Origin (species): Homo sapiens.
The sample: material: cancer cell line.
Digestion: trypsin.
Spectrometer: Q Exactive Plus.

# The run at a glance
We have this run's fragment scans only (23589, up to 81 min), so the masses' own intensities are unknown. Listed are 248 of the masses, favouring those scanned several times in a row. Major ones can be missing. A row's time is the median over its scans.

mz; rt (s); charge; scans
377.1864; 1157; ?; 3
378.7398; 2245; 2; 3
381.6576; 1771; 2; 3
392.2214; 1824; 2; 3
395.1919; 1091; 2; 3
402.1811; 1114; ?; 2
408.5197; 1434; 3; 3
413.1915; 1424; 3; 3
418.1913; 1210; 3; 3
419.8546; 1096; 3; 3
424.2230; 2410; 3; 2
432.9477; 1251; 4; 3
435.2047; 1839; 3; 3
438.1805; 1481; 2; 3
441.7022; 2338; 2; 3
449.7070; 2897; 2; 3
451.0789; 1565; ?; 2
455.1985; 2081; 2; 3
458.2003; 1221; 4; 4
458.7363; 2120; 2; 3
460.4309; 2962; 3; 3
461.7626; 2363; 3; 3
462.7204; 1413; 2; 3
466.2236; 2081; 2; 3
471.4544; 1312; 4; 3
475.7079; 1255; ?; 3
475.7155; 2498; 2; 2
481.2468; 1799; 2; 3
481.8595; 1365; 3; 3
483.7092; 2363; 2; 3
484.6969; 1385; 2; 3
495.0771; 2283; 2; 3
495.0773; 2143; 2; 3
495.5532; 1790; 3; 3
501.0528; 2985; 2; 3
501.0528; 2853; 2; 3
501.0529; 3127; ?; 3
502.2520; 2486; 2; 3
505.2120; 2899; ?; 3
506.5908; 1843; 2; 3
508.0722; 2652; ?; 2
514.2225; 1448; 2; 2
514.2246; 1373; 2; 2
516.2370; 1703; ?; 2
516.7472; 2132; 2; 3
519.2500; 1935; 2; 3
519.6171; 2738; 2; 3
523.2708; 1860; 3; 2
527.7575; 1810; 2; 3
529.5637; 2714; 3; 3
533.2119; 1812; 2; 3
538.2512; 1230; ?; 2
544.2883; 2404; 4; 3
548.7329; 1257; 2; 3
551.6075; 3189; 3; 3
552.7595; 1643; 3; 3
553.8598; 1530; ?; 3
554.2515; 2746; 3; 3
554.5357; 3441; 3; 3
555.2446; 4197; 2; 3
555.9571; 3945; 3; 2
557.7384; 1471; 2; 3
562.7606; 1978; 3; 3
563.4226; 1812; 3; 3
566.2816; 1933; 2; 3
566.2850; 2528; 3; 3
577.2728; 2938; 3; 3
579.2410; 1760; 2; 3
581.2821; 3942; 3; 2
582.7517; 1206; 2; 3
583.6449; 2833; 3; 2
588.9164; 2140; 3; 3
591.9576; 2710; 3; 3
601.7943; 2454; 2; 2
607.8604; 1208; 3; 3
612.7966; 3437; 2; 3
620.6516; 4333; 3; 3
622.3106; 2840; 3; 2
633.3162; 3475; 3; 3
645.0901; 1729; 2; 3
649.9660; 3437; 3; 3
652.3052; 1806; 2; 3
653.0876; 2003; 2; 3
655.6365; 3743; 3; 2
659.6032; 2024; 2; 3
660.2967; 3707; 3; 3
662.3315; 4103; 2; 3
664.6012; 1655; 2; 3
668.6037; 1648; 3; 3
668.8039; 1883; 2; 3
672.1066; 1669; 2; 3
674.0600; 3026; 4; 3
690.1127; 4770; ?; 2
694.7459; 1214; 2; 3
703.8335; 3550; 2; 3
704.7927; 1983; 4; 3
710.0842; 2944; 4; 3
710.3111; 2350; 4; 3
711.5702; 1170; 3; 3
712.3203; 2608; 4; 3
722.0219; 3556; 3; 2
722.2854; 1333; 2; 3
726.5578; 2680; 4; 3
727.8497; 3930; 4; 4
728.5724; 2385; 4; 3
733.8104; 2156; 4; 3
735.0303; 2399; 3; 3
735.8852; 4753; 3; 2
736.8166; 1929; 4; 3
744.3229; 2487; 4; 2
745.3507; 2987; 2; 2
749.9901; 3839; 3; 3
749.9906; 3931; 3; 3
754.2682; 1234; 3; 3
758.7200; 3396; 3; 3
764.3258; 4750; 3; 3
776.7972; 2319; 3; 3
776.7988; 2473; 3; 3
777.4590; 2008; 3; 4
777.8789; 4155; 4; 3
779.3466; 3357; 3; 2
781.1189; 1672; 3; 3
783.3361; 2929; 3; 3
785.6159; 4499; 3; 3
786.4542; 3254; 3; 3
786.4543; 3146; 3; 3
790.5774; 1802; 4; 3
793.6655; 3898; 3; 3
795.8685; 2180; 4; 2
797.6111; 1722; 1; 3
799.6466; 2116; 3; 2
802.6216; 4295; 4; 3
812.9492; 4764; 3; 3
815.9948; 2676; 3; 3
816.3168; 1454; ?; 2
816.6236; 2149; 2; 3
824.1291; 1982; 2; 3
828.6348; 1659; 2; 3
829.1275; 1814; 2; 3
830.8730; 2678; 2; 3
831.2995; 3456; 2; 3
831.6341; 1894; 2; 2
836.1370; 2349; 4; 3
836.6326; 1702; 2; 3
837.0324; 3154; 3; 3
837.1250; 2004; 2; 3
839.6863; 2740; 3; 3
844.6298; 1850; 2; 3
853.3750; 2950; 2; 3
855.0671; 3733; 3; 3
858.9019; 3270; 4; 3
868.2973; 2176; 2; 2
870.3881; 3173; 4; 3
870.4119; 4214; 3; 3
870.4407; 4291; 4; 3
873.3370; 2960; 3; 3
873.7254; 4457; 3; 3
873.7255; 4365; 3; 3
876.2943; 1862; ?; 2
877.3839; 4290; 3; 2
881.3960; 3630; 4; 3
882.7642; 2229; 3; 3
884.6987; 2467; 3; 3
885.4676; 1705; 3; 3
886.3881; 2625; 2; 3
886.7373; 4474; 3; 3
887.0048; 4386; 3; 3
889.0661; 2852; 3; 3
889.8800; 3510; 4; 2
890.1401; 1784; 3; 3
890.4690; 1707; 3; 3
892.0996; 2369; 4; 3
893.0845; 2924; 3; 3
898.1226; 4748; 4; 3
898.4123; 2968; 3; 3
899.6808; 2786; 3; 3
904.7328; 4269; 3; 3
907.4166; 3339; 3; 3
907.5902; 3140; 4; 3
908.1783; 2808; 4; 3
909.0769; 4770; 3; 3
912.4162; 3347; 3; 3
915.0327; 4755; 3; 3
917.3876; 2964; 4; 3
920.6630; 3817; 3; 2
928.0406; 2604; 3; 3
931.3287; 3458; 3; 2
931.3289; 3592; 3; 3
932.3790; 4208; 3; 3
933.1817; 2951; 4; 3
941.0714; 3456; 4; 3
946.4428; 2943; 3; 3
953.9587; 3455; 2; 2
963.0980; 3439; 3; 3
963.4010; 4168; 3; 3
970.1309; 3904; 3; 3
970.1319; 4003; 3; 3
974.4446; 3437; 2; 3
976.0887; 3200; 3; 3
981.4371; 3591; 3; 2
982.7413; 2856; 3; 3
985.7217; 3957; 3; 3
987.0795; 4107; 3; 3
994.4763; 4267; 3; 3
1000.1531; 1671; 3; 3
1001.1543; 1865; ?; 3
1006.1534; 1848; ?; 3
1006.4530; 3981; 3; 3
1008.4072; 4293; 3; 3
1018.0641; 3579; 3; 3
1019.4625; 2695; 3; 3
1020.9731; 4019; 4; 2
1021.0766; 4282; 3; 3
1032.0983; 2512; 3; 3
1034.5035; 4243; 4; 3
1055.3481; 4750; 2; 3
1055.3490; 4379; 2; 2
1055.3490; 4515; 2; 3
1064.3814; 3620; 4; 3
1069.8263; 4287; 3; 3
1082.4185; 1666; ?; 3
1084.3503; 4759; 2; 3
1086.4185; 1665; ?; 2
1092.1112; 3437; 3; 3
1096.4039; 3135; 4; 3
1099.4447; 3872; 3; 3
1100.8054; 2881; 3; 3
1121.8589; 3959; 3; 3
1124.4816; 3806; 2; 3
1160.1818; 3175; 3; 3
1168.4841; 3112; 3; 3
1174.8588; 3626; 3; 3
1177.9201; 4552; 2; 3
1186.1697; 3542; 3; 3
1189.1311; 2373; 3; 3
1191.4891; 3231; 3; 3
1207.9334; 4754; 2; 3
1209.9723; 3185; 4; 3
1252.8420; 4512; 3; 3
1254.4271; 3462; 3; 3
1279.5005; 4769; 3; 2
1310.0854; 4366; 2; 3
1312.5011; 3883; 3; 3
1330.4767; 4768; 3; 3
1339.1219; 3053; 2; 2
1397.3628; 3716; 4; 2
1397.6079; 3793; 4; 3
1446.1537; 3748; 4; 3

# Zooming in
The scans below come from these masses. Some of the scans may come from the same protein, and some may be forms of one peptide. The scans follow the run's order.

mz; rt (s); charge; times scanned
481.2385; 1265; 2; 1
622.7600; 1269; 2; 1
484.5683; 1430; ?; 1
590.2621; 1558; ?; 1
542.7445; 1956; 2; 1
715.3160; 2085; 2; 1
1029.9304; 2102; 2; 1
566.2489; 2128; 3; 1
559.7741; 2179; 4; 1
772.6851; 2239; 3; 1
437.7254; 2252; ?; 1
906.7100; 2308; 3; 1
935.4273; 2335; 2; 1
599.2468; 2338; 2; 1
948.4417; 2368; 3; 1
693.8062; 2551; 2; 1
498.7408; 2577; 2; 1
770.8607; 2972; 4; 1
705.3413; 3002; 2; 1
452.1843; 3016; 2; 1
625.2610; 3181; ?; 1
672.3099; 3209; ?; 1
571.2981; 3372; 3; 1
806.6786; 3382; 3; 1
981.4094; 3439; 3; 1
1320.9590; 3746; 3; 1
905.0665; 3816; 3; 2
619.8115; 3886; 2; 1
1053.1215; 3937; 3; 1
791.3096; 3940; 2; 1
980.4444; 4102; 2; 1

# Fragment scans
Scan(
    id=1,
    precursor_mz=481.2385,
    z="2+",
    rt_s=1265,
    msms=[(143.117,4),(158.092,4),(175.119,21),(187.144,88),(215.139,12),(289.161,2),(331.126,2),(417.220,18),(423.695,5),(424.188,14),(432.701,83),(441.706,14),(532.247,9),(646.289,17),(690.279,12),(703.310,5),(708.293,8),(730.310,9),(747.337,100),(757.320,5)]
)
Labelled peaks: {"158.092": "y1-NH3", "175.119": "y1", "187.144": "a2", "215.139": "b2", "289.161": "y2", "331.126": "TND internal", "417.220": "y3", "532.247": "y4", "646.289": "y5", "730.310": "y6-NH3", "747.337": "y6"}
Interpretation: TITNDQNR (0.99)
From: Endoplasmic reticulum chaperone BiP (HSPA5, P11021)

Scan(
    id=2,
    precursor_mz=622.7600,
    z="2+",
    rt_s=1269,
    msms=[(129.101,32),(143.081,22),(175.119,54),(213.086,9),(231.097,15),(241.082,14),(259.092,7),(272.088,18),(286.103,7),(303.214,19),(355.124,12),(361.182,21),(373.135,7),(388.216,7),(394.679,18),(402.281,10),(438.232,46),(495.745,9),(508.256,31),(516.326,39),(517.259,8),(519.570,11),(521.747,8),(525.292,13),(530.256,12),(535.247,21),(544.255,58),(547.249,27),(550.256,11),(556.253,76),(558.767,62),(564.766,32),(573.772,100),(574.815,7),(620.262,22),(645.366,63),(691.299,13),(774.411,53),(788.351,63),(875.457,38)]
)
Labelled peaks: {"175.119": "y1", "213.086": "TE-H2O internal", "231.097": "TE internal", "241.082": "EE-H2O internal", "259.092": "EE internal", "272.088": "b3-H3PO4", "303.214": "y2", "373.135": "b4-H3PO4", "402.281": "y3", "438.232": "y7 2+", "495.745": "y8 2+", "516.326": "y4", "530.256": "y9-H3PO4 2+", "573.772": "precursor-H3PO4 2+", "645.366": "y5", "774.411": "y6", "875.457": "y7"}
Interpretation: SS[Phospho]DTEENVKR (0.85) or S[Phospho]SDTEENVKR (0.10)
The doubt is over which residue is modified.
From: Myc proto-oncogene protein (MYC, P01106)

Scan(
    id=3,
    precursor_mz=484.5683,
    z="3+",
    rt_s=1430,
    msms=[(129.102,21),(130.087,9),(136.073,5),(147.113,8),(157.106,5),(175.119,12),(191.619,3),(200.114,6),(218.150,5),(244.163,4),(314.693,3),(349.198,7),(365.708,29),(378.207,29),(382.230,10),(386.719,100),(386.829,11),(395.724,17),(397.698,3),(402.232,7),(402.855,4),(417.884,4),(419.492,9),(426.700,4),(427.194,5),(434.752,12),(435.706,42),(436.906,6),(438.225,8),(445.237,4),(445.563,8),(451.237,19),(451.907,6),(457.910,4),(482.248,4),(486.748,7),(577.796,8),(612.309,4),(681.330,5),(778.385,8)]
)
Labelled peaks: {"129.102": "y1-H2O", "130.087": "y1-NH3", "147.113": "y1", "157.106": "b2 2+", "191.619": "b3-H3PO4 2+", "218.150": "y2", "365.708": "b7-H3PO4 2+", "382.230": "b3-H3PO4", "438.225": "y9 2+", "451.907": "precursor-H3PO4 3+", "486.748": "y10 2+", "681.330": "y7", "778.385": "y8"}
Interpretation: RRS[Phospho]PPPGPDGHAK (0.99)
From: tRNA (guanine-N(7)-)-methyltransferase non-catalytic subunit WDR4 (WDR4, P57081)

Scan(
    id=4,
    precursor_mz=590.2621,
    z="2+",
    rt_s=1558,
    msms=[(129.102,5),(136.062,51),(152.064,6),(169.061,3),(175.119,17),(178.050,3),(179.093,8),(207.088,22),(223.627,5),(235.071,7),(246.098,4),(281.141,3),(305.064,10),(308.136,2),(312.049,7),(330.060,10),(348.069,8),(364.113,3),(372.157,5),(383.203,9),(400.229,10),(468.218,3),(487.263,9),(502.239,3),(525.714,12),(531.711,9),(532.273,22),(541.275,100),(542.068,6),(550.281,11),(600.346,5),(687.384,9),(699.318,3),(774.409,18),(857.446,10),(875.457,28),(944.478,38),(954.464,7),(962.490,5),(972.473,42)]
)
Labelled peaks: {"175.119": "y1", "207.088": "b2-H3PO4", "305.064": "b2", "308.136": "b3-H3PO4", "383.203": "y3-NH3", "400.229": "y3", "487.263": "y4", "541.275": "precursor-H3PO4 2+", "600.346": "y5", "687.384": "y6", "774.409": "y7", "857.446": "y8-H2O", "875.457": "y8", "944.478": "y9-H3PO4"}
Interpretation: HS[Phospho]TSSLSPQR (0.99)
From: Histone-lysine N-methyltransferase 2A (KMT2A, Q03164)

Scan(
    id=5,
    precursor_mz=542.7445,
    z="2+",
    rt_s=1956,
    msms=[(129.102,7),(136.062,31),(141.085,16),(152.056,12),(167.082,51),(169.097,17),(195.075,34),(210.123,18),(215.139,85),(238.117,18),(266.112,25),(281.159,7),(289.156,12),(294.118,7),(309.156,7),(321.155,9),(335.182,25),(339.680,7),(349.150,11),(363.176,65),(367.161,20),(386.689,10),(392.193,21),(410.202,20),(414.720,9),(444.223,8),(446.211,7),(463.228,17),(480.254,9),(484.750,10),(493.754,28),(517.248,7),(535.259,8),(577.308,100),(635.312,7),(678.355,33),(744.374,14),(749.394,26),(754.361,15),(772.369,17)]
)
Labelled peaks: {"169.097": "PA internal", "215.139": "y2", "238.117": "b3-H3PO4", "289.156": "y6 2+", "309.156": "b4-H3PO4", "339.680": "y7 2+", "363.176": "PAGH internal", "386.689": "b9-H3PO4 2+", "410.202": "b5-H3PO4", "414.720": "y9-H2O 2+", "480.254": "y5", "493.754": "precursor-H3PO4 2+", "577.308": "y6", "635.312": "b8-H3PO4", "678.355": "y7", "749.394": "y8", "772.369": "b9-H3PO4"}
Interpretation: AS[Phospho]PATPAGHPV (0.99)
From: Fibrosin-1-like protein (FBRSL1, Q9HCM7)

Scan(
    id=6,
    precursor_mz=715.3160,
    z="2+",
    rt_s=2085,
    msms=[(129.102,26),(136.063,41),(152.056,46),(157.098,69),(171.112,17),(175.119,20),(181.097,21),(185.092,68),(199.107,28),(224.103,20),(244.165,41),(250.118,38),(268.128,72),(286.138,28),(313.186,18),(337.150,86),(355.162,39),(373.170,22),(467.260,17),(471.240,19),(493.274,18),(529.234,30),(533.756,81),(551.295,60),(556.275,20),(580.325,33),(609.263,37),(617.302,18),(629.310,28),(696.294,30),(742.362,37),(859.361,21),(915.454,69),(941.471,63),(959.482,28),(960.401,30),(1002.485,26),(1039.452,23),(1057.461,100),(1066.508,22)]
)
Labelled peaks: {"129.102": "y1-H2O", "157.098": "a2", "171.112": "PT-CO internal", "181.097": "PT-H2O internal", "185.092": "b2", "199.107": "PT internal", "244.165": "y2", "268.128": "b3-H2O", "286.138": "b3", "313.186": "y3-H3PO4", "355.162": "b4-H2O", "373.170": "b4", "529.234": "y9 2+", "609.263": "y5", "696.294": "y6", "859.361": "y7", "959.482": "y9-H3PO4", "960.401": "y8", "1039.452": "y9-H2O", "1057.461": "y9"}
Interpretation: SPTSPTYSPTS[Phospho]PK (0.98)
From: DNA-directed RNA polymerase II subunit RPB1 (POLR2A, P24928)

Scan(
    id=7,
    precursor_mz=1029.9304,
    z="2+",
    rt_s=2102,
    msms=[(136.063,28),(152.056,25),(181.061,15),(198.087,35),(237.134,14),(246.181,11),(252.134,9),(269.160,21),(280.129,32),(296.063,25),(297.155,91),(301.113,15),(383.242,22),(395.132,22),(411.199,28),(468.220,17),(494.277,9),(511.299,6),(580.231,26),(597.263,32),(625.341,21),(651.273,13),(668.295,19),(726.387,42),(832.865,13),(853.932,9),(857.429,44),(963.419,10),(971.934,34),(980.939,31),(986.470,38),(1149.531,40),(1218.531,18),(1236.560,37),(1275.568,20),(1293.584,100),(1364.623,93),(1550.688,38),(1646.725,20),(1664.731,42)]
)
Labelled peaks: {"198.087": "b2-H3PO4", "237.134": "HV internal", "246.181": "y2", "296.063": "b2", "297.155": "b3-H3PO4", "301.113": "NGE internal", "383.242": "y3", "395.132": "b3", "411.199": "b4-H3PO4", "468.220": "b5-H3PO4", "511.299": "y4", "597.263": "b6-H3PO4", "625.341": "y5", "668.295": "b7-H3PO4", "726.387": "y6", "832.865": "y15 2+", "857.429": "y7", "980.939": "precursor-H3PO4 2+", "986.470": "y8", "1149.531": "y9", "1236.560": "y10", "1275.568": "y11-H2O", "1293.584": "y11", "1364.623": "y12", "1550.688": "y14", "1646.725": "y15-H2O", "1664.731": "y15"}
Interpretation: S[Phospho]QVNGEAGSYEMTNQHVK (0.99)
From: CTD small phosphatase-like protein 2 (CTDSPL2, Q05D32)

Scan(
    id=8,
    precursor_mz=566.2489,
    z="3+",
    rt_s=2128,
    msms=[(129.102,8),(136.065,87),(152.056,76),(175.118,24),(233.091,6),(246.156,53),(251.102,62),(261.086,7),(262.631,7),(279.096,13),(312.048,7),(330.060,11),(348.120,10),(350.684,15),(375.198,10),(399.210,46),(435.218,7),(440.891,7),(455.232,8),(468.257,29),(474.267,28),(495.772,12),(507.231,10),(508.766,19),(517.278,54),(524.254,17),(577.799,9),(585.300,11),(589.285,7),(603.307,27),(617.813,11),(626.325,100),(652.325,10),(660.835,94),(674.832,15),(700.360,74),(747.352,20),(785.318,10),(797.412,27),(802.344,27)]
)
Labelled peaks: {"175.118": "y1", "246.156": "y2", "251.102": "a2", "261.086": "b2-H2O", "279.096": "b2", "348.120": "b3-H3PO4", "350.684": "y6 2+", "375.198": "y3", "399.210": "y7 2+", "455.232": "PSRN internal", "474.267": "y4", "577.799": "y10 2+", "585.300": "y5-H2O", "603.307": "y5", "617.813": "y11-NH3 2+", "626.325": "y11 2+", "660.835": "y12-H3PO4 2+", "700.360": "y6", "797.412": "y7", "802.344": "b7-H3PO4"}
Interpretation: DYS[Phospho]PSRNPPEVEAR (0.99)
From: Fibrosin-1-like protein (FBRSL1, Q9HCM7)

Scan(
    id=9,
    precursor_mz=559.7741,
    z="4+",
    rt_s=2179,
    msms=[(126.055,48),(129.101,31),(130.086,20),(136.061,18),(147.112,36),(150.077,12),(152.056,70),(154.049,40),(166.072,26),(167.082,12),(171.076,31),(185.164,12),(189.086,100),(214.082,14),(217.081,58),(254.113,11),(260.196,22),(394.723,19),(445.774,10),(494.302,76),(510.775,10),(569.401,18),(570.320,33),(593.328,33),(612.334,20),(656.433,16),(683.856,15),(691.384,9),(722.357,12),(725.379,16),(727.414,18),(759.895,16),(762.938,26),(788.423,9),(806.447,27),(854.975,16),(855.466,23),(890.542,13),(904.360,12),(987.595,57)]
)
Labelled peaks: {"129.101": "y1-H2O", "130.086": "y1-NH3", "147.112": "y1", "189.086": "a2", "217.081": "b2", "260.196": "y2", "445.774": "y8 2+", "494.302": "y9 2+", "569.401": "y5", "570.320": "y17 3+", "656.433": "y6", "727.414": "y14 2+", "762.938": "y15 2+", "806.447": "y16 2+", "854.975": "y17 2+", "890.542": "y8", "987.595": "y9"}
Interpretation: SESGS[Phospho]PSAGGHSKPPHSPLVLK (0.70) or SES[Phospho]GSPSAGGHSKPPHSPLVLK (0.25)
The doubt is over which residue is modified.
From: Myc proto-oncogene protein (MYC, P01106)

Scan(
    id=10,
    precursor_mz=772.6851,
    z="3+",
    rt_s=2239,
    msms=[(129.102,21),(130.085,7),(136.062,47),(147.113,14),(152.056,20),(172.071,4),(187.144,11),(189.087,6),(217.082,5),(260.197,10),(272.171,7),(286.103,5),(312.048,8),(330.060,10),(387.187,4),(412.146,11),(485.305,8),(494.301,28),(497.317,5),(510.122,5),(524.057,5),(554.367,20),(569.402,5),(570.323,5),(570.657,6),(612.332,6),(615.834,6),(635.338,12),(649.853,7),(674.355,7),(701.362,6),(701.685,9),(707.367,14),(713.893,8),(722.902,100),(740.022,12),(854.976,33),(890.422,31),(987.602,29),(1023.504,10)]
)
Labelled peaks: {"129.102": "y1-H2O", "130.085": "y1-NH3", "147.113": "y1", "189.087": "a2", "217.082": "b2", "260.197": "y2", "286.103": "b3-H3PO4", "494.301": "y9 2+", "510.122": "b5-H3PO4", "569.402": "y5", "740.022": "precursor-H3PO4 3+", "854.976": "y17 2+", "987.602": "y9"}
Interpretation: SES[Phospho]GS[Phospho]PSAGGHSKPPHSPLVLK (0.80) or S[Phospho]ESGS[Phospho]PSAGGHSKPPHSPLVLK (0.10)
The doubt is over which residue is modified.
From: Myc proto-oncogene protein (MYC, P01106)

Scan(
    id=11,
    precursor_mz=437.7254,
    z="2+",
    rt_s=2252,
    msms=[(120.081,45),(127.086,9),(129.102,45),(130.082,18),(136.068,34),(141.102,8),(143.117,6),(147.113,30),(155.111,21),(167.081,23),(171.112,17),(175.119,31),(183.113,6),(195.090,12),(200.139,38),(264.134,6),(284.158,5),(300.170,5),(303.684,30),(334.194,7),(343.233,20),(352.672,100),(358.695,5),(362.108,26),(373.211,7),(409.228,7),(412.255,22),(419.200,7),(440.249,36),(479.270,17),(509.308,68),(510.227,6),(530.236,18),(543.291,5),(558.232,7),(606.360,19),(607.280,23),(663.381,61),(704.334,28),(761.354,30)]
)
Labelled peaks: none
Interpretation: none found

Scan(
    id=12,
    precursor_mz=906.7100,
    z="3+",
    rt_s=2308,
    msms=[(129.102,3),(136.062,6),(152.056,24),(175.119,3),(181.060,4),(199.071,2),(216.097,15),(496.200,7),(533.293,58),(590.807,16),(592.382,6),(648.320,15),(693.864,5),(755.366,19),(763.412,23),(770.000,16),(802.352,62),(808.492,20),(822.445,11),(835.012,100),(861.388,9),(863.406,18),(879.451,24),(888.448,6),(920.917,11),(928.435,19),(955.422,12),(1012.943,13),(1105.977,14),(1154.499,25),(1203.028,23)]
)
Labelled peaks: {"199.071": "b2-NH3", "216.097": "b2", "496.200": "PPGED internal", "533.293": "y10 2+", "590.807": "y11 2+", "648.320": "y12 2+", "755.366": "y14 2+", "822.445": "y8", "835.012": "y23 3+", "863.406": "y16 2+", "920.917": "y17 2+", "955.422": "y18-H3PO4 2+", "1012.943": "y19-H3PO4 2+", "1105.977": "y21-H3PO4 2+", "1154.499": "y22-H3PO4 2+", "1203.028": "y23-H3PO4 2+"}
Interpretation: SQPPGEDS[Phospho]DTDVDDDSRPPGRPAEV (0.99)
From: Mediator of DNA damage checkpoint protein 1 (MDC1, Q14676)

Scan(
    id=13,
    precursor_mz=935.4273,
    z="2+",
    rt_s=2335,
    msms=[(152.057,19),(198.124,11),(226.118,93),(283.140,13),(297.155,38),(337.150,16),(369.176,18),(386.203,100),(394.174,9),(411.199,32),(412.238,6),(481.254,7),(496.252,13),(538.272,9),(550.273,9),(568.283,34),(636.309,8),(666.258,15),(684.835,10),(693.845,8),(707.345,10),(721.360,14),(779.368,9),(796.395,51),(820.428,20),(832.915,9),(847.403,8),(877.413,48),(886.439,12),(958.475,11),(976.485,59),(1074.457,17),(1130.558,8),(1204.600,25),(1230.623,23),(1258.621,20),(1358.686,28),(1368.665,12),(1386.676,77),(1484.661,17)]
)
Labelled peaks: {"198.124": "QP-CO internal", "226.118": "QP internal", "283.140": "PGQ internal", "297.155": "PQA internal", "369.176": "y4-NH3", "386.203": "y4", "411.199": "PGQQ internal", "568.283": "b6-H3PO4", "636.309": "PGQQPQ internal", "666.258": "b6", "693.845": "b14-H3PO4 2+", "779.368": "y8-NH3", "796.395": "y8", "877.413": "b9-H3PO4", "886.439": "precursor-H3PO4 2+", "976.485": "b10-H3PO4", "1074.457": "b10", "1130.558": "b12-H3PO4", "1204.600": "y12", "1258.621": "b13-H3PO4", "1386.676": "b14-H3PO4", "1484.661": "b14"}
Interpretation: SS[Phospho]PSARPPDVPGQQPQAA (0.60) or S[Phospho]SPSARPPDVPGQQPQAA (0.15) or SSPS[Phospho]ARPPDVPGQQPQAA (0.15)
The doubt is over which residue is modified.
From: E3 ubiquitin-protein ligase ZFP91 (ZFP91, Q96JP5)

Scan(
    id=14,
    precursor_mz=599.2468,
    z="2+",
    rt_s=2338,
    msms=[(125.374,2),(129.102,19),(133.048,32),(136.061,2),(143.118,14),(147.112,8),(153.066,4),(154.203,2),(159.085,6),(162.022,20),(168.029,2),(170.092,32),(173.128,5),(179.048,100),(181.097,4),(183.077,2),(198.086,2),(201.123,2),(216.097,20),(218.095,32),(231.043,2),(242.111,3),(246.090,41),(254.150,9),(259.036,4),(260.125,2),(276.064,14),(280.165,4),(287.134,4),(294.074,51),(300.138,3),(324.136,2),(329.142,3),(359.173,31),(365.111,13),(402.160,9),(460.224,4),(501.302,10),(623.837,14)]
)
Labelled peaks: {"179.048": "y1", "198.086": "SQ-H2O internal", "216.097": "SQ internal", "218.095": "a2", "242.111": "TGT-H2O internal", "246.090": "b2", "260.125": "TGT internal", "276.064": "y2-H2O", "287.134": "SQA internal", "294.074": "y2", "359.173": "b3", "365.111": "y3", "402.160": "SQAD internal", "460.224": "b4"}
Interpretation: NMITGTSQADC[Carbamidomethyl] (0.99)
From: Elongation factor 1-alpha 1 (EEF1A1, P68104) (or a close relative)

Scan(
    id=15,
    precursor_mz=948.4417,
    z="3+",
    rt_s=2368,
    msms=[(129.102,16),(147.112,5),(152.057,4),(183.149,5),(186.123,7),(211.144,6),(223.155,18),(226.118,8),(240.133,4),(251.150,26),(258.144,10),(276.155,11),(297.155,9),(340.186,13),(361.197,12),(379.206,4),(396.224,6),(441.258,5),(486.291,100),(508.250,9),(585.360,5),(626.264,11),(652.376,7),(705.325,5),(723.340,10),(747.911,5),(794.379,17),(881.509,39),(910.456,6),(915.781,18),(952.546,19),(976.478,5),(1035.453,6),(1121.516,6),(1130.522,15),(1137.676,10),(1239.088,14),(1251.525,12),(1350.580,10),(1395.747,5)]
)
Labelled peaks: {"129.102": "y1-H2O", "147.112": "y1", "183.149": "PL-CO internal", "186.123": "GK internal", "211.144": "PL internal", "223.155": "a2", "226.118": "PQ internal", "251.150": "b2", "258.144": "y2-H2O", "276.155": "y2", "297.155": "APQ internal", "340.186": "PLE internal", "361.197": "b3-H2O", "379.206": "b3", "396.224": "PQAV internal", "441.258": "y8 2+", "486.291": "y4", "508.250": "b4", "585.360": "y5", "626.264": "b12-H3PO4 2+", "705.325": "b6-H2O", "723.340": "b6", "747.911": "y14 2+", "794.379": "b7", "881.509": "y8", "915.781": "precursor-H3PO4 3+", "952.546": "y9", "976.478": "y19-H3PO4 2+", "1035.453": "b10-H3PO4", "1130.522": "b22-H3PO4 2+", "1251.525": "b12-H3PO4", "1350.580": "b13-H3PO4", "1395.747": "y13"}
Interpretation: HLQESQAGS[Phospho]DTDVEEGKAPQAVPLEK (0.80) or HLQESQAGSDT[Phospho]DVEEGKAPQAVPLEK (0.20)
The doubt is over which residue is modified.
From: Mediator of DNA damage checkpoint protein 1 (MDC1, Q14676)

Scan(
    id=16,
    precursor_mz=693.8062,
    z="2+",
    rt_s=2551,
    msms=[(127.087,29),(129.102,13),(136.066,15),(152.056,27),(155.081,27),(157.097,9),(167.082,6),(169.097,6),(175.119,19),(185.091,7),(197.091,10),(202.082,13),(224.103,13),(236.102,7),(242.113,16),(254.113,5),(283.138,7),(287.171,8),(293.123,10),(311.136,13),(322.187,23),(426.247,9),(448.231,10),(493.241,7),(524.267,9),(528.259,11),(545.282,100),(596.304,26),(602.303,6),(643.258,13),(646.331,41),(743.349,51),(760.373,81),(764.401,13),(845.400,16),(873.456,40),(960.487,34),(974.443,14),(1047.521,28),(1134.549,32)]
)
Labelled peaks: {"127.087": "a2", "155.081": "b2", "157.097": "PS-CO internal", "167.082": "PS-H2O internal", "175.119": "y1", "185.091": "PS internal", "224.103": "b3-H2O", "242.113": "b3", "311.136": "b4-H2O", "322.187": "y2", "448.231": "y4-H3PO4", "524.267": "y10-H3PO4 2+", "545.282": "y5-H3PO4", "643.258": "y5", "646.331": "y6-H3PO4", "760.373": "y7-H3PO4", "873.456": "y8-H3PO4", "960.487": "y9-H3PO4", "1047.521": "y10-H3PO4", "1134.549": "y11-H3PO4"}
Interpretation: GPSSSLNTPGS[Phospho]FR (0.99)
From: Nuclear distribution protein nudE homolog 1 (NDE1, Q9NXR1)

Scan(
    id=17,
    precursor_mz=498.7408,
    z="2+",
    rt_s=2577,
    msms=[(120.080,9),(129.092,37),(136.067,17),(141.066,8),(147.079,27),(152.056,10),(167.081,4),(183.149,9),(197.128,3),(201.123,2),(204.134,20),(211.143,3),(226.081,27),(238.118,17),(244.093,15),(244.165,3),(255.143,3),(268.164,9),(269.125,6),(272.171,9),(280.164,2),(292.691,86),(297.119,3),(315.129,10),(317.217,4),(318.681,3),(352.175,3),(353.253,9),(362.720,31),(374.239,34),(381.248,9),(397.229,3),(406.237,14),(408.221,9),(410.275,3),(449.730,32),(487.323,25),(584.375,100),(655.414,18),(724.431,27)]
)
Labelled peaks: {"147.079": "a2", "183.149": "PL-CO internal", "204.134": "y2", "211.143": "PL internal", "244.093": "b3-H3PO4", "244.165": "y5 2+", "268.164": "PLG internal", "292.691": "y6 2+", "315.129": "b4-H3PO4", "317.217": "y3", "362.720": "y8-H3PO4 2+", "374.239": "y4", "381.248": "PLGL internal", "406.237": "y9-H3PO4 2+", "487.323": "y5", "584.375": "y6", "655.414": "y7", "724.431": "y8-H3PO4"}
Interpretation: SSS[Phospho]APLGLGK (0.95)
From: Fibrosin-1-like protein (FBRSL1, Q9HCM7)

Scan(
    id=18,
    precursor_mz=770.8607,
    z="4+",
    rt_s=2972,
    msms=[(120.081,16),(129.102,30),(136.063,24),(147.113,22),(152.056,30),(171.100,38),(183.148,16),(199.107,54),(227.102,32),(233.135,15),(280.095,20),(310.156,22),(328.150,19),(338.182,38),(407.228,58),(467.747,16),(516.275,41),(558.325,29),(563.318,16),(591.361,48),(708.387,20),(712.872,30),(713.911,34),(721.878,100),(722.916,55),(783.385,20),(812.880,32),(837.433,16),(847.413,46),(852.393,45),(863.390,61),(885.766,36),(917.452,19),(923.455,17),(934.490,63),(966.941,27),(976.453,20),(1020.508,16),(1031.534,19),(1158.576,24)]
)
Labelled peaks: {"120.081": "Imm-F", "129.102": "y1-H2O", "147.113": "y1", "199.107": "b2", "328.150": "b3", "407.228": "y3", "467.747": "y8 2+", "516.275": "y9 2+", "708.387": "y6", "837.433": "y7", "917.452": "y8-NH3", "934.490": "y8", "976.453": "b17-H3PO4 2+", "1020.508": "y18-H3PO4 2+", "1031.534": "y9"}
Interpretation: TPEPLEEFPKREDQEGS[Phospho]PPETSLPYK (0.90)
From: Myb-related protein B (MYBL2, P10244)

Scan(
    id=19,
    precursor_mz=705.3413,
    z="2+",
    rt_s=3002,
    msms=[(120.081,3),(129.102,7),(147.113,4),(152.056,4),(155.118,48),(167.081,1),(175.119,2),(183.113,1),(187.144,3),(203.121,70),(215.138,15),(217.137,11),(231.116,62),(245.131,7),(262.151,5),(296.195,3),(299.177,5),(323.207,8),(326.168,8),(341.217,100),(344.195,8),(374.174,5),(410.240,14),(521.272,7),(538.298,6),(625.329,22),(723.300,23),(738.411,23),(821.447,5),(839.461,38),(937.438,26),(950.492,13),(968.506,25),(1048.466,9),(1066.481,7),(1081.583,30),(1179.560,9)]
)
Labelled peaks: {"129.102": "y1-H2O", "147.113": "y1", "187.144": "TL-CO internal", "203.121": "a2", "215.138": "TL internal", "217.137": "ML-CO internal", "231.116": "b2", "245.131": "ML internal", "323.207": "y3-H2O", "341.217": "y3", "344.195": "b3", "374.174": "MLE internal", "410.240": "y4-H3PO4", "538.298": "y5-H3PO4", "625.329": "y6-H3PO4", "723.300": "y6", "738.411": "y7-H3PO4", "839.461": "y8-H3PO4", "937.438": "y8", "968.506": "y9-H3PO4", "1048.466": "y9-H2O", "1066.481": "y9", "1081.583": "y10-H3PO4", "1179.560": "y10"}
Interpretation: VMLETLSQS[Phospho]PPK (0.98)
From: Poly(rC)-binding protein 2 (PCBP2, Q15366)

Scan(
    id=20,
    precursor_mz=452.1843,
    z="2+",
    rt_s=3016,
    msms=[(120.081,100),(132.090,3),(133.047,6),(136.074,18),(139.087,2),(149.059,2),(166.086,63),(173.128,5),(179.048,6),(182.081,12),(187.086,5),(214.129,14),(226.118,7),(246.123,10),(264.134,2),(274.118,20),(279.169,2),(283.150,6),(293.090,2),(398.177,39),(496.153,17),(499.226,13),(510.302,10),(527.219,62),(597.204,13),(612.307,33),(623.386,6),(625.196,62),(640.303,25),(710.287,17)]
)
Labelled peaks: {"120.081": "Imm-F", "166.086": "y1", "214.129": "b2", "279.169": "y2", "283.150": "b3-H3PO4", "398.177": "b4-H3PO4", "496.153": "b4", "527.219": "b5-H3PO4", "597.204": "a5", "625.196": "b5", "640.303": "b6-H3PO4"}
Interpretation: RGS[Phospho]DELF (0.95)
From: Polypyrimidine tract-binding protein 1 (PTBP1, P26599) (or a close relative)

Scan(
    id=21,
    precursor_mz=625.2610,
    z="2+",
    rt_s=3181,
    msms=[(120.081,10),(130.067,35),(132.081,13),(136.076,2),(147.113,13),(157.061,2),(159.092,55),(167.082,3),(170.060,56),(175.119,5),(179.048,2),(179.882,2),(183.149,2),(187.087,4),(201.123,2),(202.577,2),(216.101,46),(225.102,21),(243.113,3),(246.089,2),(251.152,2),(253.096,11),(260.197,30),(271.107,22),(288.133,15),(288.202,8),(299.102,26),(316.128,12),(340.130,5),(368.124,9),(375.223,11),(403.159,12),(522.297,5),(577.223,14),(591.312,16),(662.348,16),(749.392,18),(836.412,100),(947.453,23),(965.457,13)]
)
Labelled peaks: {"120.081": "Imm-F", "147.113": "y1", "159.092": "Imm-W", "260.197": "y2", "288.133": "a2", "316.128": "b2", "375.223": "y3", "403.159": "b3", "522.297": "y4", "591.312": "y5-H3PO4", "662.348": "y6-H3PO4", "836.412": "y8-H3PO4", "965.457": "y9-H3PO4"}
Interpretation: WESSAS[Phospho]FDLK (0.95)
From: Rho guanine nucleotide exchange factor 18 (ARHGEF18, Q6ZSZ5)

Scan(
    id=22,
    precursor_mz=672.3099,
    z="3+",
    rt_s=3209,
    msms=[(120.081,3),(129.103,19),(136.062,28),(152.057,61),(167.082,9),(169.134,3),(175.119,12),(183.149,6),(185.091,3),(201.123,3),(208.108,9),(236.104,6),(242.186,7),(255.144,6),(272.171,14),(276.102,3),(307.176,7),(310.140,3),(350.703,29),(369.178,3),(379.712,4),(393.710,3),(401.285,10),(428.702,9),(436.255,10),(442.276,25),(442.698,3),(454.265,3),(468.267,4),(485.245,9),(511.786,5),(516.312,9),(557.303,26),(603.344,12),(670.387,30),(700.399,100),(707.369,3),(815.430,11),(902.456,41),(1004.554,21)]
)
Labelled peaks: {"167.082": "PS-H2O internal", "175.119": "y1", "185.091": "PS internal", "201.123": "LS internal", "242.186": "b2", "350.703": "y6 2+", "401.285": "y3", "454.265": "b4-H2O", "516.312": "y4", "603.344": "y5", "700.399": "y6", "815.430": "y7", "902.456": "y8"}
Interpretation: IKTEPS[Phospho]S[Phospho]PLSDPSDIIR (0.50) or IKT[Phospho]EPSS[Phospho]PLSDPSDIIR (0.40) or IKT[Phospho]EPS[Phospho]SPLSDPSDIIR (0.05)
The doubt is over which residue is modified.
From: Zinc finger and BTB domain-containing protein 21 (ZBTB21, Q9ULJ3)

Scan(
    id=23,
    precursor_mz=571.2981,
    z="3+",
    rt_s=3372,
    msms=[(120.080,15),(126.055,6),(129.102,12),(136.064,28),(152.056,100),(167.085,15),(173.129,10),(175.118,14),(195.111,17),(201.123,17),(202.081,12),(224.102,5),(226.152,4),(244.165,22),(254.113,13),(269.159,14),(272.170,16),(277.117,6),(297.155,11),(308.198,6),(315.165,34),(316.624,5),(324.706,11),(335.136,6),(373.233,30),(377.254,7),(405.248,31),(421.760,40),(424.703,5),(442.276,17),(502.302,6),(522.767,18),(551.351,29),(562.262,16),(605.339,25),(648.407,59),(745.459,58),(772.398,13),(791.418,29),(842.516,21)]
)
Labelled peaks: {"129.102": "y1-H2O", "202.081": "b2", "244.165": "y2", "308.198": "PPL internal", "324.706": "y6 2+", "373.233": "y7 2+", "405.248": "PPPL internal", "421.760": "y8 2+", "502.302": "PPPLP internal", "551.351": "y5", "562.262": "b6-H3PO4", "648.407": "y6", "745.459": "y7", "772.398": "b8-H3PO4", "842.516": "y8"}
Interpretation: NSPS[Phospho]PPPLPPPPPLPK (0.85) or something unlisted (0.15)
From: Zinc finger and BTB domain-containing protein 21 (ZBTB21, Q9ULJ3)

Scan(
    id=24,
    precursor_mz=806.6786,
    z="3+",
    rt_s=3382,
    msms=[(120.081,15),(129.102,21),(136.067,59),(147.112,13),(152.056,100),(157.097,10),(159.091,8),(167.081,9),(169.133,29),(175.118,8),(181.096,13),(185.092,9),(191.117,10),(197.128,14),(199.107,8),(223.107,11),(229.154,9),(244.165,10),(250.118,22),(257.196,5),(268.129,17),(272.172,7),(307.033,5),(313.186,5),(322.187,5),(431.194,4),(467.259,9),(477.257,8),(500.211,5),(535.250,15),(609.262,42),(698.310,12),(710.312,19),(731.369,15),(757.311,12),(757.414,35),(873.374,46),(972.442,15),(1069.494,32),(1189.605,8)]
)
Labelled peaks: {"129.102": "y1-H2O", "147.112": "y1", "157.097": "y3-H3PO4 2+", "223.107": "a2", "244.165": "y2", "313.186": "y3-H3PO4", "431.194": "b4-H2O", "535.250": "y9 2+", "609.262": "y5", "710.312": "y6", "873.374": "y7", "972.442": "y8", "1069.494": "y9"}
Interpretation: YSPTSPTYS[Phospho]PTSPVYTPTS[Phospho]PK (0.30) or YSPTSPTYSPTS[Phospho]PVYTPTS[Phospho]PK (0.15) or YSPTS[Phospho]PTYSPTSPVYTPTS[Phospho]PK (0.15) or YS[Phospho]PTSPTYSPTSPVYTPTS[Phospho]PK (0.15) or something unlisted (0.25)
The doubt is over which residue is modified.
From: DNA-directed RNA polymerase II subunit RPB1 (POLR2A, P24928), if the peptide is right

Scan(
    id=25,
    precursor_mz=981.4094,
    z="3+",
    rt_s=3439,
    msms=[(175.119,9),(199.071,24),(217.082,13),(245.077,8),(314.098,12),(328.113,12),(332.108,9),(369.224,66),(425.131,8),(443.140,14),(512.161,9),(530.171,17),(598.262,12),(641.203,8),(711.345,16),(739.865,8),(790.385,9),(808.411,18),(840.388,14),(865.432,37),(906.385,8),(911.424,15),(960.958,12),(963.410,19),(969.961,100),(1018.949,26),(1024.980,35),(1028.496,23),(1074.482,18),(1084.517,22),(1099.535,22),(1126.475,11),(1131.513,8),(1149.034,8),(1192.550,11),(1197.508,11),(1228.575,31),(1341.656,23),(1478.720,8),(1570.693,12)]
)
Labelled peaks: {"175.119": "y1", "199.071": "b2-H2O", "217.082": "b2", "245.077": "ED internal", "314.098": "SED-H2O internal", "328.113": "b3-H2O", "332.108": "SED internal", "369.224": "y3", "443.140": "b4-H2O", "530.171": "b5-H2O", "598.262": "PFDTH internal", "711.345": "PFDTHL internal", "739.865": "y13-H3PO4 2+", "790.385": "y14-H3PO4 2+", "808.411": "y7-H3PO4", "865.432": "y8-H3PO4", "906.385": "y7", "963.410": "y8", "969.961": "y17-H3PO4 2+", "1018.949": "y17 2+", "1028.496": "y9-H3PO4", "1084.517": "y19-H3PO4 2+", "1099.535": "y10-H3PO4", "1126.475": "y9", "1149.034": "y20-H3PO4 2+", "1192.550": "y21-H3PO4 2+", "1197.508": "y10", "1228.575": "y11-H3PO4", "1341.656": "y12-H3PO4", "1478.720": "y13-H3PO4"}
Interpretation: ESEDSETQPFDTHLEAYGPC[Carbamidomethyl]LS[Phospho]PPR (0.99)
From: Mediator of DNA damage checkpoint protein 1 (MDC1, Q14676)

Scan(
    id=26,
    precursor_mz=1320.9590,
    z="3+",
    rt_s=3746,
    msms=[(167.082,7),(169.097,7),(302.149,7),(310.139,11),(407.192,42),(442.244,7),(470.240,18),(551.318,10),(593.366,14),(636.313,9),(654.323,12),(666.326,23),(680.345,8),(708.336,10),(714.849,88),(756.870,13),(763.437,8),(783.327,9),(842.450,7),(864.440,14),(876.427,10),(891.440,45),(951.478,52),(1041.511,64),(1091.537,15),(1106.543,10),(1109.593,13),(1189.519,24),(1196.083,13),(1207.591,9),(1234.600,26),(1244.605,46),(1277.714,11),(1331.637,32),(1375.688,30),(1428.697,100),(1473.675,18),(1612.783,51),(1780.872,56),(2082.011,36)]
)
Labelled peaks: {"169.097": "PA internal", "302.149": "PGF internal", "310.139": "PPD internal", "407.192": "PPPD internal", "470.240": "PGFPA internal", "551.318": "y5", "593.366": "b6-H3PO4", "666.326": "y13 2+", "714.849": "y14 2+", "864.440": "y8", "891.440": "b17-H3PO4 2+", "951.478": "y9", "1041.511": "y21 2+", "1196.083": "y24 2+", "1207.591": "b11-H3PO4", "1234.600": "y12", "1244.605": "y25 2+", "1331.637": "y13", "1375.688": "b13-H3PO4", "1428.697": "y14", "1473.675": "b13", "1612.783": "y16", "1780.872": "y18", "2082.011": "y21"}
Interpretation: S[Phospho]LSPILPGRHS[Phospho]PAPPPDPGFPAPSPPPADSPSEGFSLK (0.50) or SLS[Phospho]PILPGRHS[Phospho]PAPPPDPGFPAPSPPPADSPSEGFSLK (0.35)
The doubt is over which residue is modified.
From: Rho guanine nucleotide exchange factor 18 (ARHGEF18, Q6ZSZ5)

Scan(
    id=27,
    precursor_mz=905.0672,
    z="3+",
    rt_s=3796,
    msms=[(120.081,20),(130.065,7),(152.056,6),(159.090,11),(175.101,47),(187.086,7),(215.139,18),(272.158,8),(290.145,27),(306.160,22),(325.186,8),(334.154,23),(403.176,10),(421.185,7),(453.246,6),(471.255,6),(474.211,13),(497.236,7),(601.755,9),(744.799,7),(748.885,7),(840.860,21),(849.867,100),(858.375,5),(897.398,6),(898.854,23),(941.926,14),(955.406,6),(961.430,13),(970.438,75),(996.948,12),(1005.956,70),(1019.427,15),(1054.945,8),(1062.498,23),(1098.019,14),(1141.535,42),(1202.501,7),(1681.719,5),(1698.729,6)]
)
Labelled peaks: {"120.081": "Imm-F", "159.090": "Imm-W", "272.158": "SAL internal", "290.145": "y2", "306.160": "a2", "325.186": "PLN internal", "334.154": "b2", "403.176": "b3-H2O", "421.185": "b3", "474.211": "b4-H2O", "497.236": "PLNGD internal", "601.755": "y10-H3PO4 2+", "744.799": "y13-H3PO4 2+", "849.867": "y15-H3PO4 2+", "858.375": "y7-NH3", "898.854": "y15 2+", "941.926": "y17-H3PO4 2+", "970.438": "y18-H3PO4 2+", "1005.956": "y19-H3PO4 2+", "1019.427": "y18 2+", "1054.945": "y19 2+", "1062.498": "y20-H3PO4 2+", "1098.019": "y21-H3PO4 2+", "1141.535": "y22-H3PO4 2+", "1202.501": "y10-H3PO4", "1698.729": "y15-H3PO4"}
Interpretation: FWSALAGAIPLNGDS[Phospho]EEEANRDDR (0.90)
From: Large subunit GTPase 1 homolog (LSG1, Q9H089)

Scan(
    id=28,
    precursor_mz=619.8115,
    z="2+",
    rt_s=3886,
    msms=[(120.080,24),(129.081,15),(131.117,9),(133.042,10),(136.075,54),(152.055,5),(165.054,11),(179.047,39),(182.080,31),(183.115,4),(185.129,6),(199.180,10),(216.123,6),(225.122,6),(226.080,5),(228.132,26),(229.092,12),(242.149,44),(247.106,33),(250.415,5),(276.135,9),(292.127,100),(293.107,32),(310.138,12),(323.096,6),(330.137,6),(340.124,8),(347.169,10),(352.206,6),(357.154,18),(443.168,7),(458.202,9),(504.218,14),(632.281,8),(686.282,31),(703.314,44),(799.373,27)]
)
Labelled peaks: {"120.080": "Imm-F", "136.075": "Imm-Y", "182.080": "y1", "185.129": "AL internal", "229.092": "b2", "242.149": "LQ internal", "276.135": "QF internal", "292.127": "y2-H2O", "310.138": "y2", "340.124": "b3-NH3", "347.169": "FQA internal", "357.154": "b3", "504.218": "b4", "632.281": "b5", "686.282": "b6-NH3", "703.314": "b6", "799.373": "b7-NH3"}
Interpretation: NNQFQALLQY (0.99)
From: Polypyrimidine tract-binding protein 1 (PTBP1, P26599) (or a close relative)

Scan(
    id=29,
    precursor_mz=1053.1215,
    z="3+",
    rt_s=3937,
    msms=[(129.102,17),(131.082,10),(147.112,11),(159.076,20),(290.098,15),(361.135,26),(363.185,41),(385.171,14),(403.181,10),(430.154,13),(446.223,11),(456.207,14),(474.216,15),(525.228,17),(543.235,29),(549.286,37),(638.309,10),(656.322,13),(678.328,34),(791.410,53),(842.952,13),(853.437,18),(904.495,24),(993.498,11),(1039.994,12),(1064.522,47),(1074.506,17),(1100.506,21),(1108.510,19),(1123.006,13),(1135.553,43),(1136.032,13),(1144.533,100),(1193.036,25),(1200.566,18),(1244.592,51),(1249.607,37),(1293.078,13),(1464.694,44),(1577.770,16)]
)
Labelled peaks: {"129.102": "y1-H2O", "131.082": "a2", "147.112": "y1", "159.076": "b2", "290.098": "SSD internal", "361.135": "b4", "363.185": "y3", "403.181": "SSDL internal", "446.223": "a5", "456.207": "b5-H2O", "474.216": "b5", "543.235": "b6-H2O", "549.286": "y5", "656.322": "b7-H2O", "678.328": "y6", "791.410": "y7", "853.437": "y15 2+", "904.495": "y8", "1039.994": "y18 2+", "1064.522": "y9", "1074.506": "y19-H3PO4 2+", "1135.553": "y10", "1249.607": "y11", "1464.694": "y13", "1577.770": "y14"}
Interpretation: ASSDLSIAS[Phospho]S[Phospho]EEDKLSQNAC[Carbamidomethyl]ILESVSEK (0.45) or ASSDLS[Phospho]IASS[Phospho]EEDKLSQNAC[Carbamidomethyl]ILESVSEK (0.45) or ASSDLS[Phospho]IAS[Phospho]SEEDKLSQNAC[Carbamidomethyl]ILESVSEK (0.05)
The doubt is over which residue is modified.
From: STE20-like serine/threonine-protein kinase (SLK, Q9H2G2)

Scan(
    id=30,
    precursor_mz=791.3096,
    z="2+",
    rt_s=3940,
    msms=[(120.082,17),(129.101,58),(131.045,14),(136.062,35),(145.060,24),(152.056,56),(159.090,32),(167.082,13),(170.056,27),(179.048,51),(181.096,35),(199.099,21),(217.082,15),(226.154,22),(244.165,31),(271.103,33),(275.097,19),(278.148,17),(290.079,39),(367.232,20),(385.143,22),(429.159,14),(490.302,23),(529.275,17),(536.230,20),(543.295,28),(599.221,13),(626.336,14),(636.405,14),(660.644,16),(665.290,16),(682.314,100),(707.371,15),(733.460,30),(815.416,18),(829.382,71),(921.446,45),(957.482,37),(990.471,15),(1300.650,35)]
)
Labelled peaks: none
Interpretation: no peptide assigned

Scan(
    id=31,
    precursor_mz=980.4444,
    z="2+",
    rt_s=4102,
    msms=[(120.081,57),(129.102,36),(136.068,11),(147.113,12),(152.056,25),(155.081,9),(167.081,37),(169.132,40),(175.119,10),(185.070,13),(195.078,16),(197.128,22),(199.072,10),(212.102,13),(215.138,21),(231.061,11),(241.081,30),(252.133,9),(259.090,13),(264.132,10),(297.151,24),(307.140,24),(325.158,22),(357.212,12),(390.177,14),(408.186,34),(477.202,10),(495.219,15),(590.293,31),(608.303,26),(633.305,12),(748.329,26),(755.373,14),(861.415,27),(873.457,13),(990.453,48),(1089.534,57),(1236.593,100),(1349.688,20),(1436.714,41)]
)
Labelled peaks: {"120.081": "Imm-F", "129.102": "y1-H2O", "147.113": "y1", "241.081": "EE-H2O internal", "259.090": "EE internal", "357.212": "y3-H2O", "633.305": "y5", "748.329": "y6", "861.415": "y7", "990.453": "y8", "1089.534": "y9", "1236.593": "y10", "1349.688": "y11", "1436.714": "y12"}
Interpretation: SS[Phospho]PATSLFVELDEEEVK (0.65) or S[Phospho]SPATSLFVELDEEEVK (0.30)
The doubt is over which residue is modified.
From: Bcl-2-like protein 13 (BCL2L13, Q9BXK5)

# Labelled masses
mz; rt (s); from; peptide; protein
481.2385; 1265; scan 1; TITNDQNR; HSPA5
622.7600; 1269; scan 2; SS[Phospho]DTEENVKR (site uncertain); MYC
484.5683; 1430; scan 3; RRS[Phospho]PPPGPDGHAK; WDR4
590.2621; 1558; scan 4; HS[Phospho]TSSLSPQR; KMT2A
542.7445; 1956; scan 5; AS[Phospho]PATPAGHPV; FBRSL1
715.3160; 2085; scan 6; SPTSPTYSPTS[Phospho]PK; POLR2A
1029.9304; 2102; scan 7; S[Phospho]QVNGEAGSYEMTNQHVK; CTDSPL2
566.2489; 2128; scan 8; DYS[Phospho]PSRNPPEVEAR; FBRSL1
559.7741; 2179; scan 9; SESGS[Phospho]PSAGGHSKPPHSPLVLK (site uncertain); MYC
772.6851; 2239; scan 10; SES[Phospho]GS[Phospho]PSAGGHSKPPHSPLVLK (site uncertain); MYC
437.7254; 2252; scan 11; unassigned; -
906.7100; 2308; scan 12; SQPPGEDS[Phospho]DTDVDDDSRPPGRPAEV; MDC1
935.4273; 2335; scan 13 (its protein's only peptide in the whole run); SS[Phospho]PSARPPDVPGQQPQAA (site uncertain); ZFP91 (rests on one peptide)
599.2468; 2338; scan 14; NMITGTSQADC[Carbamidomethyl]; EEF1A1 (or a close relative)
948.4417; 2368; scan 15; HLQESQAGS[Phospho]DTDVEEGKAPQAVPLEK (site uncertain); MDC1
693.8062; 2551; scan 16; GPSSSLNTPGS[Phospho]FR; NDE1
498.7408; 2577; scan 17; SSS[Phospho]APLGLGK; FBRSL1
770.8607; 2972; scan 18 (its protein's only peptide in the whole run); TPEPLEEFPKREDQEGS[Phospho]PPETSLPYK; MYBL2 (rests on one peptide)
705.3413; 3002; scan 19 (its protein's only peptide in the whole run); VMLETLSQS[Phospho]PPK; PCBP2 (rests on one peptide)
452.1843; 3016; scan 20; RGS[Phospho]DELF; PTBP1 (or a close relative)
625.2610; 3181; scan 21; WESSAS[Phospho]FDLK; ARHGEF18
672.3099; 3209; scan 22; IKTEPS[Phospho]S[Phospho]PLSDPSDIIR (site uncertain); ZBTB21
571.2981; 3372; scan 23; NSPS[Phospho]PPPLPPPPPLPK; ZBTB21
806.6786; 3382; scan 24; YSPTSPTYS[Phospho]PTSPVYTPTS[Phospho]PK (only a guess); POLR2A, if the peptide is right
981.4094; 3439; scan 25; ESEDSETQPFDTHLEAYGPC[Carbamidomethyl]LS[Phospho]PPR; MDC1
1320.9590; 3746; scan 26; S[Phospho]LSPILPGRHS[Phospho]PAPPPDPGFPAPSPPPADSPSEGFSLK (site uncertain); ARHGEF18
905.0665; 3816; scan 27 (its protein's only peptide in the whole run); FWSALAGAIPLNGDS[Phospho]EEEANRDDR; LSG1 (rests on one peptide)
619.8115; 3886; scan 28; NNQFQALLQY; PTBP1 (or a close relative)
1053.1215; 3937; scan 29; ASSDLSIAS[Phospho]S[Phospho]EEDKLSQNAC[Carbamidomethyl]ILESVSEK (site uncertain); SLK
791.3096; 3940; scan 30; unassigned; -
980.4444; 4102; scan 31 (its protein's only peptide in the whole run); SS[Phospho]PATSLFVELDEEEVK (site uncertain); BCL2L13 (rests on one peptide)

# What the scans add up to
- Scans 2, 9 and 10: 2 peptides of Myc proto-oncogene protein (MYC, P01106). These scans cover residues 292-313 and 362-371 of its 454 residues.
- Scans 5, 8 and 17: 3 peptides of Fibrosin-1-like protein (FBRSL1, Q9HCM7). These scans cover residues 338-347, 789-799 and 1032-1045 of its 1045 residues.
- Scans 12, 15 and 25: 3 peptides of Mediator of DNA damage checkpoint protein 1 (MDC1, Q14676). These scans cover residues 292-316, 368-393 and 759-783 of its 2089 residues.
- Scans 20 and 28: 2 peptides of Polypyrimidine tract-binding protein 1 (PTBP1, P26599). These scans cover residues 14-20 and 219-228 of its 557 residues. Each could also come from a close relative.
- Scans 21 and 26: 2 peptides of Rho guanine nucleotide exchange factor 18 (ARHGEF18, Q6ZSZ5). These scans cover residues 1259-1268 and 1289-1326 of its 1361 residues.
- Scans 22 and 23: 2 peptides of Zinc finger and BTB domain-containing protein 21 (ZBTB21, Q9ULJ3). These scans cover residues 429-445 and 980-995 of its 1066 residues.